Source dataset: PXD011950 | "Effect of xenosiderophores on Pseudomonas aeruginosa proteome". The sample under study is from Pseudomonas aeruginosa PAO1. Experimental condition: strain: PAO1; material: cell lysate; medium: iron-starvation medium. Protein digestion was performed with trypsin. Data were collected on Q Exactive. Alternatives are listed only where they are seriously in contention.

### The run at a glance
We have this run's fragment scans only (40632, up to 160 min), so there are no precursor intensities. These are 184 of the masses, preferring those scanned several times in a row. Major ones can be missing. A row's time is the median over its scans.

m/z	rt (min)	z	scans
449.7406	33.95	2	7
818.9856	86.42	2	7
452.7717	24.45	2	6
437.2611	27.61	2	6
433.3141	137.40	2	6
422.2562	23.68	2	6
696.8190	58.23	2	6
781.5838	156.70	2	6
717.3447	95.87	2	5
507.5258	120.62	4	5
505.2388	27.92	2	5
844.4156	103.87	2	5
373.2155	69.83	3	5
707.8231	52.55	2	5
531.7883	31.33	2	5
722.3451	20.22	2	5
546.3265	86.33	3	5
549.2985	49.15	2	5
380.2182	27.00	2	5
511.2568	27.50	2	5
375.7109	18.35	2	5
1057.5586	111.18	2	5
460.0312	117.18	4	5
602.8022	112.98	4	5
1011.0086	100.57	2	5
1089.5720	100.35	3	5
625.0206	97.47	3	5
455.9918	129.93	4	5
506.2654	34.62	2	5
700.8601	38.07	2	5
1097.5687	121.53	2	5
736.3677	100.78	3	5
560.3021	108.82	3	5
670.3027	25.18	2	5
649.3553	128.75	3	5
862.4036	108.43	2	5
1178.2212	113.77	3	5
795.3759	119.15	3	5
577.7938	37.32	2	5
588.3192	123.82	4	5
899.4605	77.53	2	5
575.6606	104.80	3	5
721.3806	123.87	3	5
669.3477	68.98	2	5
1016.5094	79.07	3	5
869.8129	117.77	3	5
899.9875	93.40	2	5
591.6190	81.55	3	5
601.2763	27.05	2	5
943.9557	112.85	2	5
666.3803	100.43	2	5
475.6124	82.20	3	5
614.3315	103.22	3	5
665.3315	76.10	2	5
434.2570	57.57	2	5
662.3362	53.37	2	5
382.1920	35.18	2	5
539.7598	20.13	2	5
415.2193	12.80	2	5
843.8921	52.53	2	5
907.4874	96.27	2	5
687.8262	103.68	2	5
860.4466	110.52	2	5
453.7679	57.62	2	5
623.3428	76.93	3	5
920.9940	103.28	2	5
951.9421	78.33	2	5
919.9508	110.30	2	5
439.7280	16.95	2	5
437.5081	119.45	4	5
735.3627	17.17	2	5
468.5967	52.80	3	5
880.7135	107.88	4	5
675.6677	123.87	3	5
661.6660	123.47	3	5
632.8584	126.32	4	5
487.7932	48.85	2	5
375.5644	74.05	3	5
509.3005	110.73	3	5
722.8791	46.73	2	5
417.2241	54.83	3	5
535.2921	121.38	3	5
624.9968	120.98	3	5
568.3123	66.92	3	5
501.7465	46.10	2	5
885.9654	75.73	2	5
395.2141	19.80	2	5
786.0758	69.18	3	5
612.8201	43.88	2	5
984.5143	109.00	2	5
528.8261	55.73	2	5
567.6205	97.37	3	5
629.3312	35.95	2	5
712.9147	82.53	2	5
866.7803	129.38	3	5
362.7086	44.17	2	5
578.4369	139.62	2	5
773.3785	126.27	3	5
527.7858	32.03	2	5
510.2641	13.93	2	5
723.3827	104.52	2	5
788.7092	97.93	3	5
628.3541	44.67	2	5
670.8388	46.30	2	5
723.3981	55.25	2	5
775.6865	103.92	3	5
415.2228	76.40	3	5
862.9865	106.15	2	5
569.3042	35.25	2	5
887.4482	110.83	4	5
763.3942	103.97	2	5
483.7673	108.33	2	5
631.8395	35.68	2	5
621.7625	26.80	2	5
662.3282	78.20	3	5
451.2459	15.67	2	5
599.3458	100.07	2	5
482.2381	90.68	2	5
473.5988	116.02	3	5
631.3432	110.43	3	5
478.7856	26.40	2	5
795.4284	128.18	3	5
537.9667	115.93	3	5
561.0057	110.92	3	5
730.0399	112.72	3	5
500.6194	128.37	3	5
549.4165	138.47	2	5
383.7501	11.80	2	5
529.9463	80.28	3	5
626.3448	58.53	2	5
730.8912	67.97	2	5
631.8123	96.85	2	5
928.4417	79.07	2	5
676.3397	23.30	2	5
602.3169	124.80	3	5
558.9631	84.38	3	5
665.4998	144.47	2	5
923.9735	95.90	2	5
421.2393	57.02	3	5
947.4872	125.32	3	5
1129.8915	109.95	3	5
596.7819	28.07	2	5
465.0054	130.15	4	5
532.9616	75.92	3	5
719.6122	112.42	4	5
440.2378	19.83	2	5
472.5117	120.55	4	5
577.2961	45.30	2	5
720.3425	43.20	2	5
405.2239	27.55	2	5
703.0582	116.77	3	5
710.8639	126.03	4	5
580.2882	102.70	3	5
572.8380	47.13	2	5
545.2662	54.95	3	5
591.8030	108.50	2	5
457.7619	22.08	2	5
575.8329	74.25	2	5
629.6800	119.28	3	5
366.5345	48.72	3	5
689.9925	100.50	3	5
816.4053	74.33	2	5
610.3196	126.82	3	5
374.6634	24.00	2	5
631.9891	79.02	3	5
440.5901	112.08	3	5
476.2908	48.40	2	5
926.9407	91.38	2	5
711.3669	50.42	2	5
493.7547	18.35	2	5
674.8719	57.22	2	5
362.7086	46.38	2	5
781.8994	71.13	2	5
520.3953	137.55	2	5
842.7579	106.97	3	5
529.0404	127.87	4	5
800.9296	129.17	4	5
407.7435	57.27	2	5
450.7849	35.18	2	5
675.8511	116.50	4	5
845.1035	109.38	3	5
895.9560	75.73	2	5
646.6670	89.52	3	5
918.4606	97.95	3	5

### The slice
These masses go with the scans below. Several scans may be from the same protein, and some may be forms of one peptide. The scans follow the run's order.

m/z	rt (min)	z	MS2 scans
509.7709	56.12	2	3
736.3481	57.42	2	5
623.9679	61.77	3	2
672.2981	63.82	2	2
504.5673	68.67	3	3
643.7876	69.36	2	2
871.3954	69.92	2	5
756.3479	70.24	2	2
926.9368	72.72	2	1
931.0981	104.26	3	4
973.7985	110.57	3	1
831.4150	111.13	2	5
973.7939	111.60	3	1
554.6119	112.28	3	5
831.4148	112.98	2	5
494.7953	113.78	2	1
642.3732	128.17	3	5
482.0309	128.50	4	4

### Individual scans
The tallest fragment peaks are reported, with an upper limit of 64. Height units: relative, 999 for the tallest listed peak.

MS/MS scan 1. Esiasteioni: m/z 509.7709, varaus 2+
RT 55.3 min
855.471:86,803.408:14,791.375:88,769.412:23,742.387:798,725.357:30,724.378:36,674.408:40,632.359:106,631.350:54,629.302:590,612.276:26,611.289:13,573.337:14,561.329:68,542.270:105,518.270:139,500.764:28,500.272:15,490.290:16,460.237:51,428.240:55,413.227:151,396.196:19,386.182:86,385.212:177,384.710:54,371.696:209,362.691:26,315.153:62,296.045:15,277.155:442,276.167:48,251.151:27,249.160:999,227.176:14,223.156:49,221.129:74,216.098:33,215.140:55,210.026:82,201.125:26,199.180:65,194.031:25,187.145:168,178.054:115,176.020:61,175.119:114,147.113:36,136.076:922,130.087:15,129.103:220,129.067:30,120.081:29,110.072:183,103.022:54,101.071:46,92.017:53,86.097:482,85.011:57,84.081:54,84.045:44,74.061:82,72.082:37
Identified fragments:
y1+ +R: 175.12
y2+ +T: 276.17
y3+ +H: 413.23
y4+ +E: 542.27
y5+ +S: 629.30
y5++: 315.15
y6+ +L: 742.39
y6++: 371.70
y7+ +L: 855.47
y7++: 428.24
b2+ +YL: 277.16
y3-NH3+: 396.20
y5-H2O+: 611.29
y5-NH3+: 612.28
y6-H2O+: 724.38
y6-H2O++: 362.69
b6-H2O+: 725.36
a2+: 249.16
p-H2O++: 500.76
int LL-CO: 199.18
int LS: 201.13
int LL: 227.18
immonium T: 74.06
immonium E-H2O: 84.05
immonium L/I: 86.10
immonium H: 110.07
immonium Y: 136.08
Putative peptide: YLLSEHTR
Match confidence: 0.99
From: Bifunctional protein PutA (putA, Q9I5F6)

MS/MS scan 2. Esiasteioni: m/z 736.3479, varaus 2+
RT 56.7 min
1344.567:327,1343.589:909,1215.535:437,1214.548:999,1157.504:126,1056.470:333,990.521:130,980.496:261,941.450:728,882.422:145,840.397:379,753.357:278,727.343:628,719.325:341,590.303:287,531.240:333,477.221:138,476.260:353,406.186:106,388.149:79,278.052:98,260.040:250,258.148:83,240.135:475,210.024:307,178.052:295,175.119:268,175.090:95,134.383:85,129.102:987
Identified fragments:
y1+ +R: 175.12
y3+ +C[Carbamidomethyl]A: 406.19
y4+ +A: 477.22
y5+ +L: 590.30
y6+ +Y: 753.36
y7+ +S: 840.40
y8+ +T: 941.45
y9+ +D: 1056.47
y10+ +T: 1157.50
y11+ +G: 1214.55
y12+ +E: 1343.59
b2+ +KE: 258.15
b5+ +GTD: 531.24
b7+ +TS: 719.33
b2-H2O+: 240.14
p-H2O++: 727.34
Putative peptide: KEGTDTSYLAC[Carbamidomethyl]AR
Match confidence: 0.99
From: Bifunctional protein PutA (putA, Q9I5F6)

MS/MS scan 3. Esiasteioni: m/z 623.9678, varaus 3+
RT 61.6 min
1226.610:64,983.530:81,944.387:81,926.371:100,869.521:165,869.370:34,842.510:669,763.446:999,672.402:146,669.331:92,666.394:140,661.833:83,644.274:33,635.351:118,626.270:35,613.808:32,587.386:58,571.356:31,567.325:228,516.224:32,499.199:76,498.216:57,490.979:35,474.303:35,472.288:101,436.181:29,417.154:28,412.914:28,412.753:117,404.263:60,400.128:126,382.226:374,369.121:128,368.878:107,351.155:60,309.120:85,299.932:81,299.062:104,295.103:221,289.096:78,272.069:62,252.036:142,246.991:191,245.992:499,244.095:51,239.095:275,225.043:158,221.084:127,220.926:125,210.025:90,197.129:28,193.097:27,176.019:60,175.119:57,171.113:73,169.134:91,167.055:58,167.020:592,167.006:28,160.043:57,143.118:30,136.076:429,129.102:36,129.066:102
Identified fragments:
y3+ +TRK: 404.26
y4+ +Y: 567.33
y5+ +V: 666.39
y6+ +P: 763.45
y6++: 382.23
y8+ +GY: 983.53
y11+ +GAD: 1226.61
y11++: 613.81
b2+ +QC[Carbamidomethyl]: 289.10
b3+ +Q: 417.15
b4+ +V: 516.22
b5+ +Q: 644.27
b9+: 944.39
y1-H2O+: 129.10
y12-NH3++: 669.33
b2-NH3+: 272.07
b3-NH3+: 400.13
b4-H2O+: 498.22
b4-NH3+: 499.20
b5-H2O+: 626.27
b9-H2O+: 926.37
int GAD: 244.10
immonium Y: 136.08
Putative peptide: QC[Carbamidomethyl]QVQGADGYPVYTRK
Match confidence: 0.99
From: Bifunctional protein PutA (putA, Q9I5F6)

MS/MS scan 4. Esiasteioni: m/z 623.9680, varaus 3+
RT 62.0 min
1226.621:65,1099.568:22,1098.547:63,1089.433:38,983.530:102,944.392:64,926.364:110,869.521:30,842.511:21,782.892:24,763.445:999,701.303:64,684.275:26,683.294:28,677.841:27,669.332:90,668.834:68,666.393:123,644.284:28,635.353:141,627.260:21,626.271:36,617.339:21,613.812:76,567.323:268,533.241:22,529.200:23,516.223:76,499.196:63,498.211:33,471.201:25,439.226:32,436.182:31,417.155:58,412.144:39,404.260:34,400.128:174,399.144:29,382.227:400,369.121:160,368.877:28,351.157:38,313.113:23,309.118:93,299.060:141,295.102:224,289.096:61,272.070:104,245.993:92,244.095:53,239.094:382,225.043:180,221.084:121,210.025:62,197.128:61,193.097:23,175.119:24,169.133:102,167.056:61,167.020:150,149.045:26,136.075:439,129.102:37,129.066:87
Same precursor as scan 3 and at about the same time. Shared peaks include that scan's y3+, y4+, y5+, y6+, y6++, y8+, y11+ and y11++.
Identified fragments:
y3+ +TRK: 404.26
y4+ +Y: 567.32
y5+ +V: 666.39
y6+ +P: 763.45
y6++: 382.23
y8+ +GY: 983.53
y11+ +GAD: 1226.62
y11++: 613.81
y12++ +Q: 677.84
b2+ +QC[Carbamidomethyl]: 289.10
b3+ +Q: 417.16
b4+ +V: 516.22
b5+ +Q: 644.28
b6+ +G: 701.30
b9+ +ADG: 944.39
y1-H2O+: 129.10
y12-H2O++: 668.83
y12-NH3++: 669.33
y14-NH3++: 782.89
b2-NH3+: 272.07
b3-H2O+: 399.14
b3-NH3+: 400.13
b4-H2O+: 498.21
b4-NH3+: 499.20
b5-H2O+: 626.27
b5-NH3+: 627.26
b6-H2O+: 683.29
b6-NH3+: 684.28
b10-H2O+: 1089.43
int GA: 129.07
int PV-CO: 169.13
int PV: 197.13
int GAD: 244.10
int PVYTR: 617.34
immonium Y: 136.08
Putative peptide: QC[Carbamidomethyl]QVQGADGYPVYTRK
Match confidence: 0.99
From: Bifunctional protein PutA (putA, Q9I5F6)

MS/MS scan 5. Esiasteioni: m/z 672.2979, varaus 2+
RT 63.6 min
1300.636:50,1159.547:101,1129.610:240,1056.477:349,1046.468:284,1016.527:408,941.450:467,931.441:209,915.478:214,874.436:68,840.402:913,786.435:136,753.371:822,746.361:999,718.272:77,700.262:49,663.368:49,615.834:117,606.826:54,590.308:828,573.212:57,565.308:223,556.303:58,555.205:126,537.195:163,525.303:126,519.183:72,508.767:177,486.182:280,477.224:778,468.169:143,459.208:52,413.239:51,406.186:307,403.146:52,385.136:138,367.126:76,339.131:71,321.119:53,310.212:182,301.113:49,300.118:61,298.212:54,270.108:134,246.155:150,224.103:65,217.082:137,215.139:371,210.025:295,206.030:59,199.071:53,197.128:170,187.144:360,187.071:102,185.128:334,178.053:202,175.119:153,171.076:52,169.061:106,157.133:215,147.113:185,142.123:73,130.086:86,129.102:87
Compared with scan 2, the neutral mass is about 128.10 Da lighter. Shared peaks include that scan's y1+, y3+, y4+, y5+, y6+, y7+, y8+ and y9+. Shifted by that mass: that scan's b5+ to 403.15 (b4+ here).
Identified fragments:
y1+ +R: 175.12
y2+ +A: 246.16
y3+ +C[Carbamidomethyl]: 406.19
y4+ +A: 477.22
y5+ +L: 590.31
y6+ +Y: 753.37
y7+ +S: 840.40
y8+ +T: 941.45
y9+ +D: 1056.48
b2+ +EG: 187.07
b4+ +TD: 403.15
b2-H2O+: 169.06
b3-H2O+: 270.11
b4-H2O+: 385.14
b5-H2O+: 486.18
b6-H2O+: 573.21
int LA-CO: 157.13
int LA: 185.13
int TD-H2O: 199.07
int TD: 217.08
Putative peptide: EGTDTSYLAC[Carbamidomethyl]AR
Match confidence: 0.99
From: Bifunctional protein PutA (putA, Q9I5F6)
Further peaks fit a co-eluting peptide: LTLTEDPKEAVK [z=2] - y1+ 147.11, b2+ 215.14, y7+ 786.44, y8+ 915.48, y9+ 1016.53, y10+ 1129.61

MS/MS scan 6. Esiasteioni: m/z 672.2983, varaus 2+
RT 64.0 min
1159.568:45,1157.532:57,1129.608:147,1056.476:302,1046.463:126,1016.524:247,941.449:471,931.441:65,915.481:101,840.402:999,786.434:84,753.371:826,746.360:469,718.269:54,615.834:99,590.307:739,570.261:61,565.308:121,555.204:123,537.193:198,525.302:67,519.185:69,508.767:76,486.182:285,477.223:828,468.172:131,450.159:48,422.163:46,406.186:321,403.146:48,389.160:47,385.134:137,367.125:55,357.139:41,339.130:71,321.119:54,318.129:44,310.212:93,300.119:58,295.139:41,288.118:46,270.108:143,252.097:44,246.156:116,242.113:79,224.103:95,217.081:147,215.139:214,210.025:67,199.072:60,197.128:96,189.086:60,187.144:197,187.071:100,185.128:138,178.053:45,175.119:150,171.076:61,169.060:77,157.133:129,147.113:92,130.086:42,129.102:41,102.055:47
Same precursor as scan 5 and at about the same time. The peaks in common include scan 5's y2+, y3+, y4+, y5+, y6+, y7+, y8+ and y9+.
Identified fragments:
y1+ +R: 175.12
y2+ +A: 246.16
y3+ +C[Carbamidomethyl]: 406.19
y4+ +A: 477.22
y5+ +L: 590.31
y6+ +Y: 753.37
y7+ +S: 840.40
y8+ +T: 941.45
y9+ +D: 1056.48
y10+ +T: 1157.53
b2+ +EG: 187.07
b3+ +T: 288.12
b4+ +D: 403.15
y3-NH3+: 389.16
y10-H2O++: 570.26
b2-H2O+: 169.06
b3-H2O+: 270.11
b4-H2O+: 385.13
b5-H2O+: 486.18
a1+: 102.06
int LA-CO: 157.13
int TS-H2O: 171.08
int LA: 185.13
int TS: 189.09
int TD-H2O: 199.07
int TD: 217.08
int TDT-H2O: 300.12
int TDT: 318.13
Putative peptide: EGTDTSYLAC[Carbamidomethyl]AR
Match confidence: 0.99
From: Bifunctional protein PutA (putA, Q9I5F6)
Further peaks fit a co-eluting peptide: LTLTEDPKEAVK [z=2] - y1+ 147.11, b2+ 215.14, y7+ 786.43, y8+ 915.48, y9+ 1016.52, y10+ 1129.61

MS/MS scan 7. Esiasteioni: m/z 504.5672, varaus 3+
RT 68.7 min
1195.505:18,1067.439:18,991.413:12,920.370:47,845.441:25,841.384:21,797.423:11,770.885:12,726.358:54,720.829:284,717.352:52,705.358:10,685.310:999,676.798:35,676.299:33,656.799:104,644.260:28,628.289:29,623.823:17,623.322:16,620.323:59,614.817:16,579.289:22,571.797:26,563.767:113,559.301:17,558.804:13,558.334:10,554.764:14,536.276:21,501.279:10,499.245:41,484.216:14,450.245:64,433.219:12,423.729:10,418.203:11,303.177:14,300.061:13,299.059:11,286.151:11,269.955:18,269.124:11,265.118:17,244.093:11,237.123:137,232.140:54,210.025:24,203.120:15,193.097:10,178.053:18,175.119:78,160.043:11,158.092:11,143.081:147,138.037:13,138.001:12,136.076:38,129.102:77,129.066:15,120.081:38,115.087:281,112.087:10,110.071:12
Identified fragments:
y1+ +R: 175.12
y2+ +Q: 303.18
y3+ +F: 450.25
y4+ +E: 579.29
y5+ +F: 726.36
y6+ +D: 841.38
y7++ +R: 499.25
y8++ +E: 563.77
y9++ +E: 628.29
y10++ +G: 656.80
y11++ +G: 685.31
y12++ +A: 720.83
b2+ +AA: 143.08
y1-NH3+: 158.09
y2-NH3+: 286.15
y3-NH3+: 433.22
y8-H2O++: 554.76
y11-H2O++: 676.30
y11-NH3++: 676.80
a2+: 115.09
int AG: 129.07
int GGE: 244.09
immonium R-NH3: 112.09
immonium F: 120.08
Putative peptide: AAGGEERDFEFQR
Match confidence: 0.99
From: Bifunctional protein PutA (putA, Q9I5F6)

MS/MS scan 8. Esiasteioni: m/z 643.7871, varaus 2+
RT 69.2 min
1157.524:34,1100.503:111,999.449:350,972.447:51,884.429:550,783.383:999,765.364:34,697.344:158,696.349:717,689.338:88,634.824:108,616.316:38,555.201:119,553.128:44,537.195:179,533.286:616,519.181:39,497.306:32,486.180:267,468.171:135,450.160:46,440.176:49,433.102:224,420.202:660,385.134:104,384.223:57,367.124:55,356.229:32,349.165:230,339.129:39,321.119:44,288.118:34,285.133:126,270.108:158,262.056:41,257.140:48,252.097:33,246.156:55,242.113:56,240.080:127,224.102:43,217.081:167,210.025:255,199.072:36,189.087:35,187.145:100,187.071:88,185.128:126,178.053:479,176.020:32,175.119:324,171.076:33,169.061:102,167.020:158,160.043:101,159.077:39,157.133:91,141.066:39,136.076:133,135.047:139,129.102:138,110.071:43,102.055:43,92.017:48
Relative to scan 5, the neutral mass is about 57.02 Da lighter. Recurring here: scan 5's b2+, y1+ and y2+. Moved by the same mass: scan 5's y3+ to 349.17, y4+ to 420.20, y5+ to 533.29, y6+ to 696.35, y7+ to 783.38.
Identified fragments:
y1+ +R: 175.12
y2+ +A: 246.16
y3+ +C: 349.17
y4+ +A: 420.20
y5+ +L: 533.29
y6+ +Y: 696.35
y7+ +S: 783.38
y8+ +T: 884.43
y9+ +D: 999.45
y10+ +T: 1100.50
y11+ +G: 1157.52
b2+ +EG: 187.07
b3+ +T: 288.12
y7-H2O+: 765.36
b2-H2O+: 169.06
b3-H2O+: 270.11
b4-H2O+: 385.13
b5-H2O+: 486.18
a1+: 102.06
a2+: 159.08
int LA-CO: 157.13
int TS-H2O: 171.08
int LA: 185.13
int TS: 189.09
int TD-H2O: 199.07
int TD: 217.08
immonium Y: 136.08
Putative peptide: EGTDTSYLACAR
Match confidence: 0.99
From: Bifunctional protein PutA (putA, Q9I5F6)

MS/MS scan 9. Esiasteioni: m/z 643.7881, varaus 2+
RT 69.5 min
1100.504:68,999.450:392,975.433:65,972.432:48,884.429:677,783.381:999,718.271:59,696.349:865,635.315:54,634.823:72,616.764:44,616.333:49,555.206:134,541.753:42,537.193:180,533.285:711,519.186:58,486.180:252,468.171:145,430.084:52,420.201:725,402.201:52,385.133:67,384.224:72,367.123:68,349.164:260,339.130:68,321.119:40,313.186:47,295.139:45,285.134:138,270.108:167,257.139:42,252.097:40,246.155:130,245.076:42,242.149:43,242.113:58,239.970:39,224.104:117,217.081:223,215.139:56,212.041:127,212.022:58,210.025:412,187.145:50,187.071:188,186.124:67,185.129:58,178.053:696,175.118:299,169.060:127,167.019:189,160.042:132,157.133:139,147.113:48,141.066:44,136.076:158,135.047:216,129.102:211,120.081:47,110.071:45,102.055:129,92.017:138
Same precursor as scan 8 and at about the same time. Shared peaks include that scan's y3+, y4+, y5+, y6+, y7+, y8+, y9+ and y10+.
Identified fragments:
y1+ +R: 175.12
y2+ +A: 246.16
y3+ +C: 349.16
y4+ +A: 420.20
y5+ +L: 533.29
y6+ +Y: 696.35
y7+ +S: 783.38
y8+ +T: 884.43
y9+ +D: 999.45
y10+ +T: 1100.50
b2+ +EG: 187.07
y10-H2O++: 541.75
b2-H2O+: 169.06
b3-H2O+: 270.11
b4-H2O+: 385.13
b5-H2O+: 486.18
a1+: 102.06
int LA-CO: 157.13
int LA: 185.13
int TD: 217.08
immonium Y: 136.08
Putative peptide: EGTDTSYLACAR
Match confidence: 0.99
From: Bifunctional protein PutA (putA, Q9I5F6)

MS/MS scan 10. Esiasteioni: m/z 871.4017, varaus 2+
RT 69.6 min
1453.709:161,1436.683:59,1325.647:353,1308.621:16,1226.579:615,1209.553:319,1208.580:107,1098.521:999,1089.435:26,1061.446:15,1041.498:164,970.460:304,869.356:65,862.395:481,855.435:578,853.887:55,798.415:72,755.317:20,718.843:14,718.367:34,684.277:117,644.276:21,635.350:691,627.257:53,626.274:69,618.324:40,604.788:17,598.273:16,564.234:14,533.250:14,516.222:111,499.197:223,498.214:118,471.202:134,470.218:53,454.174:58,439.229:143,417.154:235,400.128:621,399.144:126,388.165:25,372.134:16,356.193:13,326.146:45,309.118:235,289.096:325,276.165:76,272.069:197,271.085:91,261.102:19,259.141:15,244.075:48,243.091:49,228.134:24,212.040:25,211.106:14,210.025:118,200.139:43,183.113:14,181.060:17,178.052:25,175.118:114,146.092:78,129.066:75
Against scan 3, the neutral mass is about 128.09 Da lighter. Shared peaks include scan 3's b2+, b3+, b4+ and b5+. Shifted by that mass: that scan's y3+ to 276.17 (y2+ here), y4+ to 439.23 (y3+ here), y6+ to 635.35 (y5+ here), y8+ to 855.44 (y7+ here), y11+ to 1098.52 (y10+ here).
Identified fragments:
y1+ +R: 175.12
y2+ +T: 276.17
y3+ +Y: 439.23
y5+ +PV: 635.35
y6+ +Y: 798.42
y7+ +G: 855.44
y8+ +D: 970.46
y9+ +A: 1041.50
y10+ +G: 1098.52
y11+ +Q: 1226.58
y12+ +V: 1325.65
y13+ +Q: 1453.71
b2+ +QC[Carbamidomethyl]: 289.10
b3+ +Q: 417.15
b4+ +V: 516.22
b5+ +Q: 644.28
y2-NH3+: 259.14
y5-NH3+: 618.32
y11-NH3+: 1209.55
y11-H2O++: 604.79
y12-NH3+: 1308.62
y13-NH3+: 1436.68
y13-NH3++: 718.84
b2-H2O+: 271.09
b2-NH3+: 272.07
b3-H2O+: 399.14
b3-NH3+: 400.13
b4-H2O+: 498.21
b4-NH3+: 499.20
b5-H2O+: 626.27
b5-NH3+: 627.26
b6-NH3+: 684.28
b7-NH3+: 755.32
b8-H2O+: 869.36
b10-H2O+: 1089.44
a2+: 261.10
p-H2O++: 862.40
int GA: 129.07
int QV-CO: 200.14
int QV: 228.13
int QVQ: 356.19
int C[Carbamidomethyl]QV: 388.17
Putative peptide: QC[Carbamidomethyl]QVQGADGYPVYTR
Match confidence: 0.99
From: Bifunctional protein PutA (putA, Q9I5F6)

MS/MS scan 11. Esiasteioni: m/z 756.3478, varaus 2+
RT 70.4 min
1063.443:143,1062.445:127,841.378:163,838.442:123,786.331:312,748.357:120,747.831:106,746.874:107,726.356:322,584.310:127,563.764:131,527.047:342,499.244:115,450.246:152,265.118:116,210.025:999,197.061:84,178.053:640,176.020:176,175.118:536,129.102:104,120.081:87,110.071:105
Same neutral mass as scan 7, in a different charge state, but 2 min later. Shared peaks include scan 7's y1+, y3+, y5+, y6+, y7++ and y8++.
Identified fragments:
y1+ +R: 175.12
y3+ +FQ: 450.25
y5+ +FE: 726.36
y6+ +D: 841.38
y7++ +R: 499.24
y8++ +E: 563.76
b8+: 786.33
b10+ +FE: 1062.45
p-NH3++: 747.83
immonium F: 120.08
b10+ M+1: 1063.44
Putative peptide: AAGGEERDFEFQR
Match confidence: 0.99
From: Bifunctional protein PutA (putA, Q9I5F6)

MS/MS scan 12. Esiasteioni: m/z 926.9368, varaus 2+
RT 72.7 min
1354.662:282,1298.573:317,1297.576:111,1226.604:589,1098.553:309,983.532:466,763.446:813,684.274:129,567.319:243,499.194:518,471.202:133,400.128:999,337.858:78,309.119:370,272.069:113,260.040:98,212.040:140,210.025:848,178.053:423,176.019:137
Compared with scan 3, the neutral mass is about 17.02 Da lighter. The peaks in common include scan 3's y4+, y6+, y8+ and y11+. Moved by the same mass: scan 3's b2+ to 272.07, b3+ to 400.13, b4+ to 499.19.
Identified fragments:
y4+: 567.32
y6+ +PV: 763.45
y8+ +GY: 983.53
y9+ +D: 1098.55
y11+ +GA: 1226.60
y12+ +Q: 1354.66
b2+ +[Gln->pyro-Glu]-QC[Carbamidomethyl]: 272.07
b3+ +Q: 400.13
b4+ +V: 499.19
b6+ +QG: 684.27
a4+: 471.20
Putative peptide: [Gln->pyro-Glu]-QC[Carbamidomethyl]QVQGADGYPVYTRK
Match confidence: 0.99
From: Bifunctional protein PutA (putA, Q9I5F6)

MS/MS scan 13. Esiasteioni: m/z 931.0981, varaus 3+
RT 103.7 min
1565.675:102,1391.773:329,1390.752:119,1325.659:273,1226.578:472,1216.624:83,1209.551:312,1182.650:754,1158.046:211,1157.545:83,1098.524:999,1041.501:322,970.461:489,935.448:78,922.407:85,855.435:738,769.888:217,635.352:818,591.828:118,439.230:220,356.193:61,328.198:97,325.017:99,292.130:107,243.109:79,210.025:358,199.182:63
Compared with scan 10, this peptide measures about 1049.48 Da heavier. Shared peaks include that scan's y3+, y5+, y7+, y8+, y9+, y10+, y11+ and y12+.
Identified fragments:
y3+ +YTR: 439.23
y5+ +PV: 635.35
y7+ +GY: 855.44
y8+ +D: 970.46
y9+ +A: 1041.50
y10+ +G: 1098.52
y11+ +Q: 1226.58
y12+ +V: 1325.66
y16++: 935.45
y20++: 1157.55
b3+ +GAY: 292.13
b8+: 922.41
y11-NH3+: 1209.55
int QVQ: 356.19
y20++ M+1: 1158.05
Putative peptide: GAYWDSEIKQC[Carbamidomethyl]QVQGADGYPVYTR
Match confidence: 0.90
From: Bifunctional protein PutA (putA, Q9I5F6)

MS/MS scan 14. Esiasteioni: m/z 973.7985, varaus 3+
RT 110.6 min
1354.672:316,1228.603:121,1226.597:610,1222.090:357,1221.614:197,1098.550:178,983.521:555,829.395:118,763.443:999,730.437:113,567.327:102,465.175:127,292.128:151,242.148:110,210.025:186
Compared with scan 13, this peptide measures about 128.10 Da heavier. The peaks in common include that scan's b3+. Moved by the same mass: scan 13's y3+ to 567.33 (y4+ here), y5+ to 763.44 (y6+ here), y7+ to 983.52 (y8+ here), y8+ to 1098.55 (y9+ here), y11+ to 1354.67 (y12+ here).
Identified fragments:
y4+: 567.33
y6+ +PV: 763.44
y8+ +GY: 983.52
y9+ +D: 1098.55
y11+ +GA: 1226.60
y12+ +Q: 1354.67
y21++: 1221.61
b3+ +GAY: 292.13
int YWD: 465.18
Putative peptide: GAYWDSEIKQC[Carbamidomethyl]QVQGADGYPVYTRK
Match confidence: 0.90
From: Bifunctional protein PutA (putA, Q9I5F6)

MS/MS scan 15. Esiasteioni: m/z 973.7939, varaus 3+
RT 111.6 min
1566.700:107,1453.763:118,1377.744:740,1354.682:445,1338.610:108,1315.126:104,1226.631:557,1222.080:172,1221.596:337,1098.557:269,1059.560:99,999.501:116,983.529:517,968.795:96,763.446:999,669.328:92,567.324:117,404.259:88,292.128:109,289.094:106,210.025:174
Same precursor as scan 14. Recurring here: that scan's b3+, y4+, y6+, y8+, y9+, y12+ and y21++.
Identified fragments:
y3+ +TRK: 404.26
y4+ +Y: 567.32
y6+ +PV: 763.45
y8+ +GY: 983.53
y9+ +D: 1098.56
y11+ +GA: 1226.63
y12+ +Q: 1354.68
y13+ +V: 1453.76
y17++: 999.50
y21++: 1221.60
b3+ +GAY: 292.13
y12-NH3++: 669.33
Putative peptide: GAYWDSEIKQC[Carbamidomethyl]QVQGADGYPVYTRK
Match confidence: 0.90
From: Bifunctional protein PutA (putA, Q9I5F6)

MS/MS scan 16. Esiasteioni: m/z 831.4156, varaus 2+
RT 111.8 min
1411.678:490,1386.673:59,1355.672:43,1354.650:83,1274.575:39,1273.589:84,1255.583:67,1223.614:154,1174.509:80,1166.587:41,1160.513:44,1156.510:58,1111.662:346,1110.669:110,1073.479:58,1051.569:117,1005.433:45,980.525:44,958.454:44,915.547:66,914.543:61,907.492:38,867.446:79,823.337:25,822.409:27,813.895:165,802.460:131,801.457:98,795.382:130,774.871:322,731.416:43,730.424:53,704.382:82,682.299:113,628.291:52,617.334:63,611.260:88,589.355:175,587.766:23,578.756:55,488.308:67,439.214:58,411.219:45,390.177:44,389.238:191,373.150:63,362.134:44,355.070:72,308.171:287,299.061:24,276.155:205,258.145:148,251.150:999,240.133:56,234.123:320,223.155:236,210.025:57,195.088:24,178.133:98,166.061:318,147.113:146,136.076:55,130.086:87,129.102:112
Identified fragments:
y1+ +K: 147.11
y2+ +E: 276.16
y3+ +I: 389.24
y4+ +V: 488.31
y5+ +T: 589.36
y6+ +D: 704.38
y7+ +Y: 867.45
y8+ +L: 980.53
y9+ +A: 1051.57
y10+ +D: 1166.59
y11+ +G: 1223.61
y12+ +M: 1354.65
y13+ +G: 1411.68
y14++ +H: 774.87
b2+ +LH: 251.15
b3+ +G: 308.17
b4+ +M: 439.21
b6+ +GD: 611.26
b7+ +A: 682.30
b8+ +L: 795.38
b9+ +Y: 958.45
b10+ +D: 1073.48
b11+ +T: 1174.51
b11++: 587.77
b12+ +V: 1273.59
b13+ +I: 1386.67
y1-H2O+: 129.10
y1-NH3+: 130.09
y2-H2O+: 258.15
b11-H2O+: 1156.51
b11-H2O++: 578.76
b12-H2O+: 1255.58
b12-H2O++: 628.29
a2+: 223.16
a4+: 411.22
p-H2O++: 822.41
int HG: 195.09
immonium Y: 136.08
Putative peptide: LHGMGDALYDTVIEK
Match confidence: 0.99
From: Bifunctional protein PutA (putA, Q9I5F6)

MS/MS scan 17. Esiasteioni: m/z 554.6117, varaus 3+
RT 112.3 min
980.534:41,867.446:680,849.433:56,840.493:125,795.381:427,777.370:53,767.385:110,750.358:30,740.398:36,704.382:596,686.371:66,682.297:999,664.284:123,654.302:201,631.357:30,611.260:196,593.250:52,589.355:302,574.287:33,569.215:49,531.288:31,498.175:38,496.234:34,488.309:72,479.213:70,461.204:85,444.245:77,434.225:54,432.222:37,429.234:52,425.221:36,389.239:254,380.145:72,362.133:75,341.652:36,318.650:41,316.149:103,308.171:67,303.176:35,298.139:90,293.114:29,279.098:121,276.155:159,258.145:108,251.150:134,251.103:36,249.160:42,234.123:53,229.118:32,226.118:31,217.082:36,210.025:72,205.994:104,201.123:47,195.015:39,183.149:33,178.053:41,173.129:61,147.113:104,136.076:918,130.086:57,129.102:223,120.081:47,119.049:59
Same neutral mass as scan 16, at another charge and at about the same time. Shared peaks include scan 16's y1+, y2+, y3+, y4+, y5+, y6+, y7+ and y8+.
Identified fragments:
y1+ +K: 147.11
y2+ +E: 276.16
y3+ +I: 389.24
y4+ +V: 488.31
y5+ +T: 589.36
y6+ +D: 704.38
y7+ +Y: 867.45
y7++: 434.23
y8+ +L: 980.53
b2+ +LH: 251.15
b3+ +G: 308.17
b5+ +MG: 496.23
b6+ +D: 611.26
b7+ +A: 682.30
b7++: 341.65
b8+ +L: 795.38
y1-H2O+: 129.10
y1-NH3+: 130.09
y2-H2O+: 258.15
y6-H2O+: 686.37
y7-H2O+: 849.43
y7-H2O++: 425.22
b6-H2O+: 593.25
b7-H2O+: 664.28
b8-H2O+: 777.37
a7+: 654.30
a8+: 767.39
int TV-CO: 173.13
int TV: 201.12
int DT: 217.08
int YD-CO: 251.10
int YD: 279.10
int DTV-H2O: 298.14
int DTV: 316.15
int YDT-H2O: 362.13
int YDT: 380.15
int DTVI: 429.23
int YDTV: 479.21
immonium Y: 136.08
Putative peptide: LHGMGDALYDTVIEK
Match confidence: 0.99
From: Bifunctional protein PutA (putA, Q9I5F6)

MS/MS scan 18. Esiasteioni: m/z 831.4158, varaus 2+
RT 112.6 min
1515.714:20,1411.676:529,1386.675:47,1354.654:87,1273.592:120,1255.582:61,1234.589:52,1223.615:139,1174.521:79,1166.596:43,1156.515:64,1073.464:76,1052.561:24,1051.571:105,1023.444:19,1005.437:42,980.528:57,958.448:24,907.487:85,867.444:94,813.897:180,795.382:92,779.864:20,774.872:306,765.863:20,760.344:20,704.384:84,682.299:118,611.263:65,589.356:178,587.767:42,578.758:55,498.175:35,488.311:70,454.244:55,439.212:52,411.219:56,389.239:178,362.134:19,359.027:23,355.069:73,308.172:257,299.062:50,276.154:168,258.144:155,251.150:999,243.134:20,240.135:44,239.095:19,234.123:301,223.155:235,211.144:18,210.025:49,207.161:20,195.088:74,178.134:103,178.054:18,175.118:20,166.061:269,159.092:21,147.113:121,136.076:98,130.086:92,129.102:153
The same precursor as scan 16. Shared peaks include that scan's y7+, y8+, y9+, y10+, y11+, y12+, y13+ and y14++.
Identified fragments:
y1+ +K: 147.11
y2+ +E: 276.15
y3+ +I: 389.24
y4+ +V: 488.31
y5+ +T: 589.36
y6+ +D: 704.38
y7+ +Y: 867.44
y8+ +L: 980.53
y9+ +A: 1051.57
y10+ +D: 1166.60
y11+ +G: 1223.62
y12+ +M: 1354.65
y13+ +G: 1411.68
y14++ +H: 774.87
b2+ +LH: 251.15
b3+ +G: 308.17
b4+ +M: 439.21
b6+ +GD: 611.26
b7+ +A: 682.30
b8+ +L: 795.38
b9+ +Y: 958.45
b10+ +D: 1073.46
b11+ +T: 1174.52
b11++: 587.77
b12+ +V: 1273.59
b13+ +I: 1386.68
b14+ +E: 1515.71
y1-H2O+: 129.10
y1-NH3+: 130.09
y2-H2O+: 258.14
y14-H2O++: 765.86
b11-H2O+: 1156.52
b11-H2O++: 578.76
b12-H2O+: 1255.58
a2+: 223.16
a4+: 411.22
int HG: 195.09
int IE: 243.13
immonium Y: 136.08
Putative peptide: LHGMGDALYDTVIEK
Match confidence: 0.99
From: Bifunctional protein PutA (putA, Q9I5F6)

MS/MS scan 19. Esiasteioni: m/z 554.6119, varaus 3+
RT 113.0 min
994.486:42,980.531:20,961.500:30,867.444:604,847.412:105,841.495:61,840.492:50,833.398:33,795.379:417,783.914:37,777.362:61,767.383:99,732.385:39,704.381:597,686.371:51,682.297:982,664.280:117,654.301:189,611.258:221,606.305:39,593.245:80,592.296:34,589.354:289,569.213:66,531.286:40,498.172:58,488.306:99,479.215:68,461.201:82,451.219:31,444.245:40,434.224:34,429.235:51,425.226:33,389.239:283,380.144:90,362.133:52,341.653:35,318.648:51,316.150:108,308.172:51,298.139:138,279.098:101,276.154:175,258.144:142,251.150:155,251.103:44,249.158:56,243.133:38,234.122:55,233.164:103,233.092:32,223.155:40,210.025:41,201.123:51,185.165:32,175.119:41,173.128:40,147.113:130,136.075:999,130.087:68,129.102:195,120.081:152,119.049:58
Same precursor as scan 17. Shared peaks include that scan's y2+, y3+, y4+, y5+, y6+, y7+, y7++ and y8+.
Identified fragments:
y1+ +K: 147.11
y2+ +E: 276.15
y3+ +I: 389.24
y4+ +V: 488.31
y5+ +T: 589.35
y6+ +D: 704.38
y7+ +Y: 867.44
y7++: 434.22
y8+ +L: 980.53
b2+ +LH: 251.15
b3+ +G: 308.17
b6+ +MGD: 611.26
b7+ +A: 682.30
b7++: 341.65
b8+ +L: 795.38
y1-H2O+: 129.10
y1-NH3+: 130.09
y2-H2O+: 258.14
y6-H2O+: 686.37
b6-H2O+: 593.25
b7-H2O+: 664.28
a2+: 223.16
a7+: 654.30
a8+: 767.38
int TV-CO: 173.13
int TV: 201.12
int IE: 243.13
int YD-CO: 251.10
int YD: 279.10
int DTV-H2O: 298.14
int DTV: 316.15
int YDT-H2O: 362.13
int YDT: 380.14
int DTVI: 429.24
int YDTV: 479.22
immonium Y: 136.08
Putative peptide: LHGMGDALYDTVIEK
Match confidence: 0.99
From: Bifunctional protein PutA (putA, Q9I5F6)

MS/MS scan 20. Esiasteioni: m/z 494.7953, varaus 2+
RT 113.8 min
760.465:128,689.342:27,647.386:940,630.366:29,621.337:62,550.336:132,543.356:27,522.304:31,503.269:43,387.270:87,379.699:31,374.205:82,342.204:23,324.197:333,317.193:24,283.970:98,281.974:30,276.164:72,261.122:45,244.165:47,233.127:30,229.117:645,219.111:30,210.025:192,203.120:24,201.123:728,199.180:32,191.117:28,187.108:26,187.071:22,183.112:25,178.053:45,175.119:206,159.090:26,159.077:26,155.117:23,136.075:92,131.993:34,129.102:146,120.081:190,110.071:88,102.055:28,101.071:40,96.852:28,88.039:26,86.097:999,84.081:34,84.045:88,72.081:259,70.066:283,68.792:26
Identified fragments:
y1+ +R: 175.12
y3+ +LV: 387.27
y4+ +Y: 550.34
y5+ +P: 647.39
y5++: 324.20
y6+ +L: 760.47
b2+ +DL: 229.12
b3+ +L: 342.20
y5-NH3+: 630.37
a1+: 88.04
a2+: 201.12
int PY-CO: 233.13
int PY: 261.12
int LPY: 374.21
immonium P: 70.07
immonium V: 72.08
immonium L/I: 86.10
immonium Y: 136.08
Putative peptide: DLLPYLVR
Match confidence: 0.99
From: Bifunctional protein PutA (putA, Q9I5F6)

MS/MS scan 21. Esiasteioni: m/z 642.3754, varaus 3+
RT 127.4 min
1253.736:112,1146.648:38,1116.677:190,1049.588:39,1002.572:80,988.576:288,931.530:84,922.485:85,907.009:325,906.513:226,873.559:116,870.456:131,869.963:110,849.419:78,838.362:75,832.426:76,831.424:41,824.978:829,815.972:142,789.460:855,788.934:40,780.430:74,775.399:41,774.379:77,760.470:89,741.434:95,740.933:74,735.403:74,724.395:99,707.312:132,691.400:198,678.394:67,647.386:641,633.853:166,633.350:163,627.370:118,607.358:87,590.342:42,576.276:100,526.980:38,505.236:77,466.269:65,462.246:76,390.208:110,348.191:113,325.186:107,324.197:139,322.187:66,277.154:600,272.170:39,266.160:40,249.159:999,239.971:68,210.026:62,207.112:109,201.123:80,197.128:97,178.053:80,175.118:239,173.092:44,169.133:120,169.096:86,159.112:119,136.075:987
Against scan 20, the neutral mass is about 936.53 Da heavier. Recurring here: scan 20's y1+, y5+, y5++ and y6+.
Identified fragments:
y1+ +R: 175.12
y5+: 647.39
y5++: 324.20
y6+ +L: 760.47
y7+ +L: 873.56
y8+ +D: 988.58
y9+ +K: 1116.68
y10+ +H: 1253.74
y10++: 627.37
y12++ +GA: 691.40
y13++ +V: 740.93
y14++ +P: 789.46
y15++ +A: 824.98
y16++ +Y: 906.51
b2+ +IY: 277.15
b3+ +A: 348.19
y15-H2O++: 815.97
a2+: 249.16
int AP: 169.10
int PV-CO: 169.13
int PV: 197.13
int HK: 266.16
int APVG: 325.19
int PVGAH: 462.25
int PVGAHK: 590.34
immonium Y: 136.08
y13++ M+1: 741.43
y16++ M+1: 907.01
Putative peptide: IYAPVGAHKDLLPYLVR
Match confidence: 0.90
From: Bifunctional protein PutA (putA, Q9I5F6)

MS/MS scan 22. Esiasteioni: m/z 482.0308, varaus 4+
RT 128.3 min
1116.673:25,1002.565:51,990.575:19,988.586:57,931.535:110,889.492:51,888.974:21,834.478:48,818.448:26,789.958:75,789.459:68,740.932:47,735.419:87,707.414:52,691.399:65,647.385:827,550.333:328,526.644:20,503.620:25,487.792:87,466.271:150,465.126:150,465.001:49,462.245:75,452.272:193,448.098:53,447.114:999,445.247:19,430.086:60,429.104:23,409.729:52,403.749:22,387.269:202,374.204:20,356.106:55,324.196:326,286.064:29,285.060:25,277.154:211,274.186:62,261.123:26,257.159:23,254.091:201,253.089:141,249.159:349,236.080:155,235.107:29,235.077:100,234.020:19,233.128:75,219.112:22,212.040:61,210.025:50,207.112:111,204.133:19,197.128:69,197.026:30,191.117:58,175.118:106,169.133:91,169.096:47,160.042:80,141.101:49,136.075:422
Same neutral mass as scan 21, in a different charge state. Shared peaks include that scan's y1+, y5+, y5++, y8+, y9+, y12++, y13++ and y14++.
Identified fragments:
y1+ +R: 175.12
y2+ +V: 274.19
y3+ +L: 387.27
y4+ +Y: 550.33
y5+ +P: 647.39
y5++: 324.20
y8+ +DLL: 988.59
y9+ +K: 1116.67
y12++ +GAH: 691.40
y13++ +V: 740.93
y14++ +P: 789.46
y14+++: 526.64
b2+ +IY: 277.15
b4+ +AP: 445.25
y2-NH3+: 257.16
a2+: 249.16
int AP-CO: 141.10
int AP: 169.10
int PV-CO: 169.13
int PV: 197.13
int YA-CO: 207.11
int PY-CO: 233.13
int YA: 235.11
int PY: 261.12
int LPY: 374.20
int PVGAH: 462.25
immonium Y: 136.08
y14++ M+1: 789.96
Putative peptide: IYAPVGAHKDLLPYLVR
Match confidence: 0.99
From: Bifunctional protein PutA (putA, Q9I5F6)

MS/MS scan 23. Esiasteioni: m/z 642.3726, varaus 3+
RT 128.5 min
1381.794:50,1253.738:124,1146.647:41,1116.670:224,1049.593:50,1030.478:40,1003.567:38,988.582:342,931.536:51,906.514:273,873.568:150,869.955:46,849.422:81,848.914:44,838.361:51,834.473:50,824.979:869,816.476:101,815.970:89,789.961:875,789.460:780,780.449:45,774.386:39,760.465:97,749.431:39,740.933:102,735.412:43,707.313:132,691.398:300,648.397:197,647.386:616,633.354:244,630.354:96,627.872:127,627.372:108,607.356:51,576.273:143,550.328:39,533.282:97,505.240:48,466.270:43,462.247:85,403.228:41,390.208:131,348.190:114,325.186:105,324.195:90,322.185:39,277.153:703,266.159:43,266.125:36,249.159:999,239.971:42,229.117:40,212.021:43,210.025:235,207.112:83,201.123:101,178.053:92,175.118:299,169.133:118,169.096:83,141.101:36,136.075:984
Same neutral mass as scan 22, in a different charge state and at about the same time. The peaks in common include that scan's y4+, y5+, y5++, y8+, y9+, y12++, y13++ and y14++.
Identified fragments:
y1+ +R: 175.12
y4+ +YLV: 550.33
y5+ +P: 647.39
y5++: 324.20
y6+ +L: 760.47
y8+ +DL: 988.58
y9+ +K: 1116.67
y10+ +H: 1253.74
y10++: 627.37
y12+ +GA: 1381.79
y12++: 691.40
y13++ +V: 740.93
y14++ +P: 789.46
y15++ +A: 824.98
y16++ +Y: 906.51
b2+ +IY: 277.15
b3+ +A: 348.19
y5-NH3+: 630.35
y14-H2O++: 780.45
y15-H2O++: 815.97
y15-NH3++: 816.48
a2+: 249.16
int AP-CO: 141.10
int AP: 169.10
int DL-CO: 201.12
int DL: 229.12
int GAH: 266.13
int HK: 266.16
int APVG: 325.19
int PVGAH: 462.25
immonium Y: 136.08
y10++ M+1: 627.87
y14++ M+1: 789.96
Putative peptide: IYAPVGAHKDLLPYLVR
Match confidence: 0.99
From: Bifunctional protein PutA (putA, Q9I5F6)

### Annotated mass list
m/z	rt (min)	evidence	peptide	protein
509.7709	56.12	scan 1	YLLSEHTR	putA
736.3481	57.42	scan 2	KEGTDTSYLAC[Carbamidomethyl]AR	putA
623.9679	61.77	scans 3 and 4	QC[Carbamidomethyl]QVQGADGYPVYTRK	putA
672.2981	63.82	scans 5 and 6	EGTDTSYLAC[Carbamidomethyl]AR	putA
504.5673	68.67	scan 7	AAGGEERDFEFQR	putA
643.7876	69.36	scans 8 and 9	EGTDTSYLACAR	putA
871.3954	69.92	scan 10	QC[Carbamidomethyl]QVQGADGYPVYTR	putA
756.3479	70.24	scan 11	AAGGEERDFEFQR	putA
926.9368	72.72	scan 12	[Gln->pyro-Glu]-QC[Carbamidomethyl]QVQGADGYPVYTRK	putA
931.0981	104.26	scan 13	GAYWDSEIKQC[Carbamidomethyl]QVQGADGYPVYTR	putA
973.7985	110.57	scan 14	GAYWDSEIKQC[Carbamidomethyl]QVQGADGYPVYTRK	putA
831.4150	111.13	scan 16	LHGMGDALYDTVIEK	putA
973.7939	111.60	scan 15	GAYWDSEIKQC[Carbamidomethyl]QVQGADGYPVYTRK	putA
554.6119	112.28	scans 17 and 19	LHGMGDALYDTVIEK	putA
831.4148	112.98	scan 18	LHGMGDALYDTVIEK	putA
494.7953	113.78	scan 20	DLLPYLVR	putA
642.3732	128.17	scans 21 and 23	IYAPVGAHKDLLPYLVR	putA
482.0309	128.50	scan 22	IYAPVGAHKDLLPYLVR	putA

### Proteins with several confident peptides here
- Scans 1, 2, 3, 4, 5, 6, 7, 8, 9, 10, 11, 12, 13, 14, 15, 16, 17, 18, 19, 20, 21, 22 and 23: 11 peptides of Bifunctional protein PutA (putA, Q9I5F6). These scans cover residues 362-406, 433-460 and 467-483 of its 1060 residues.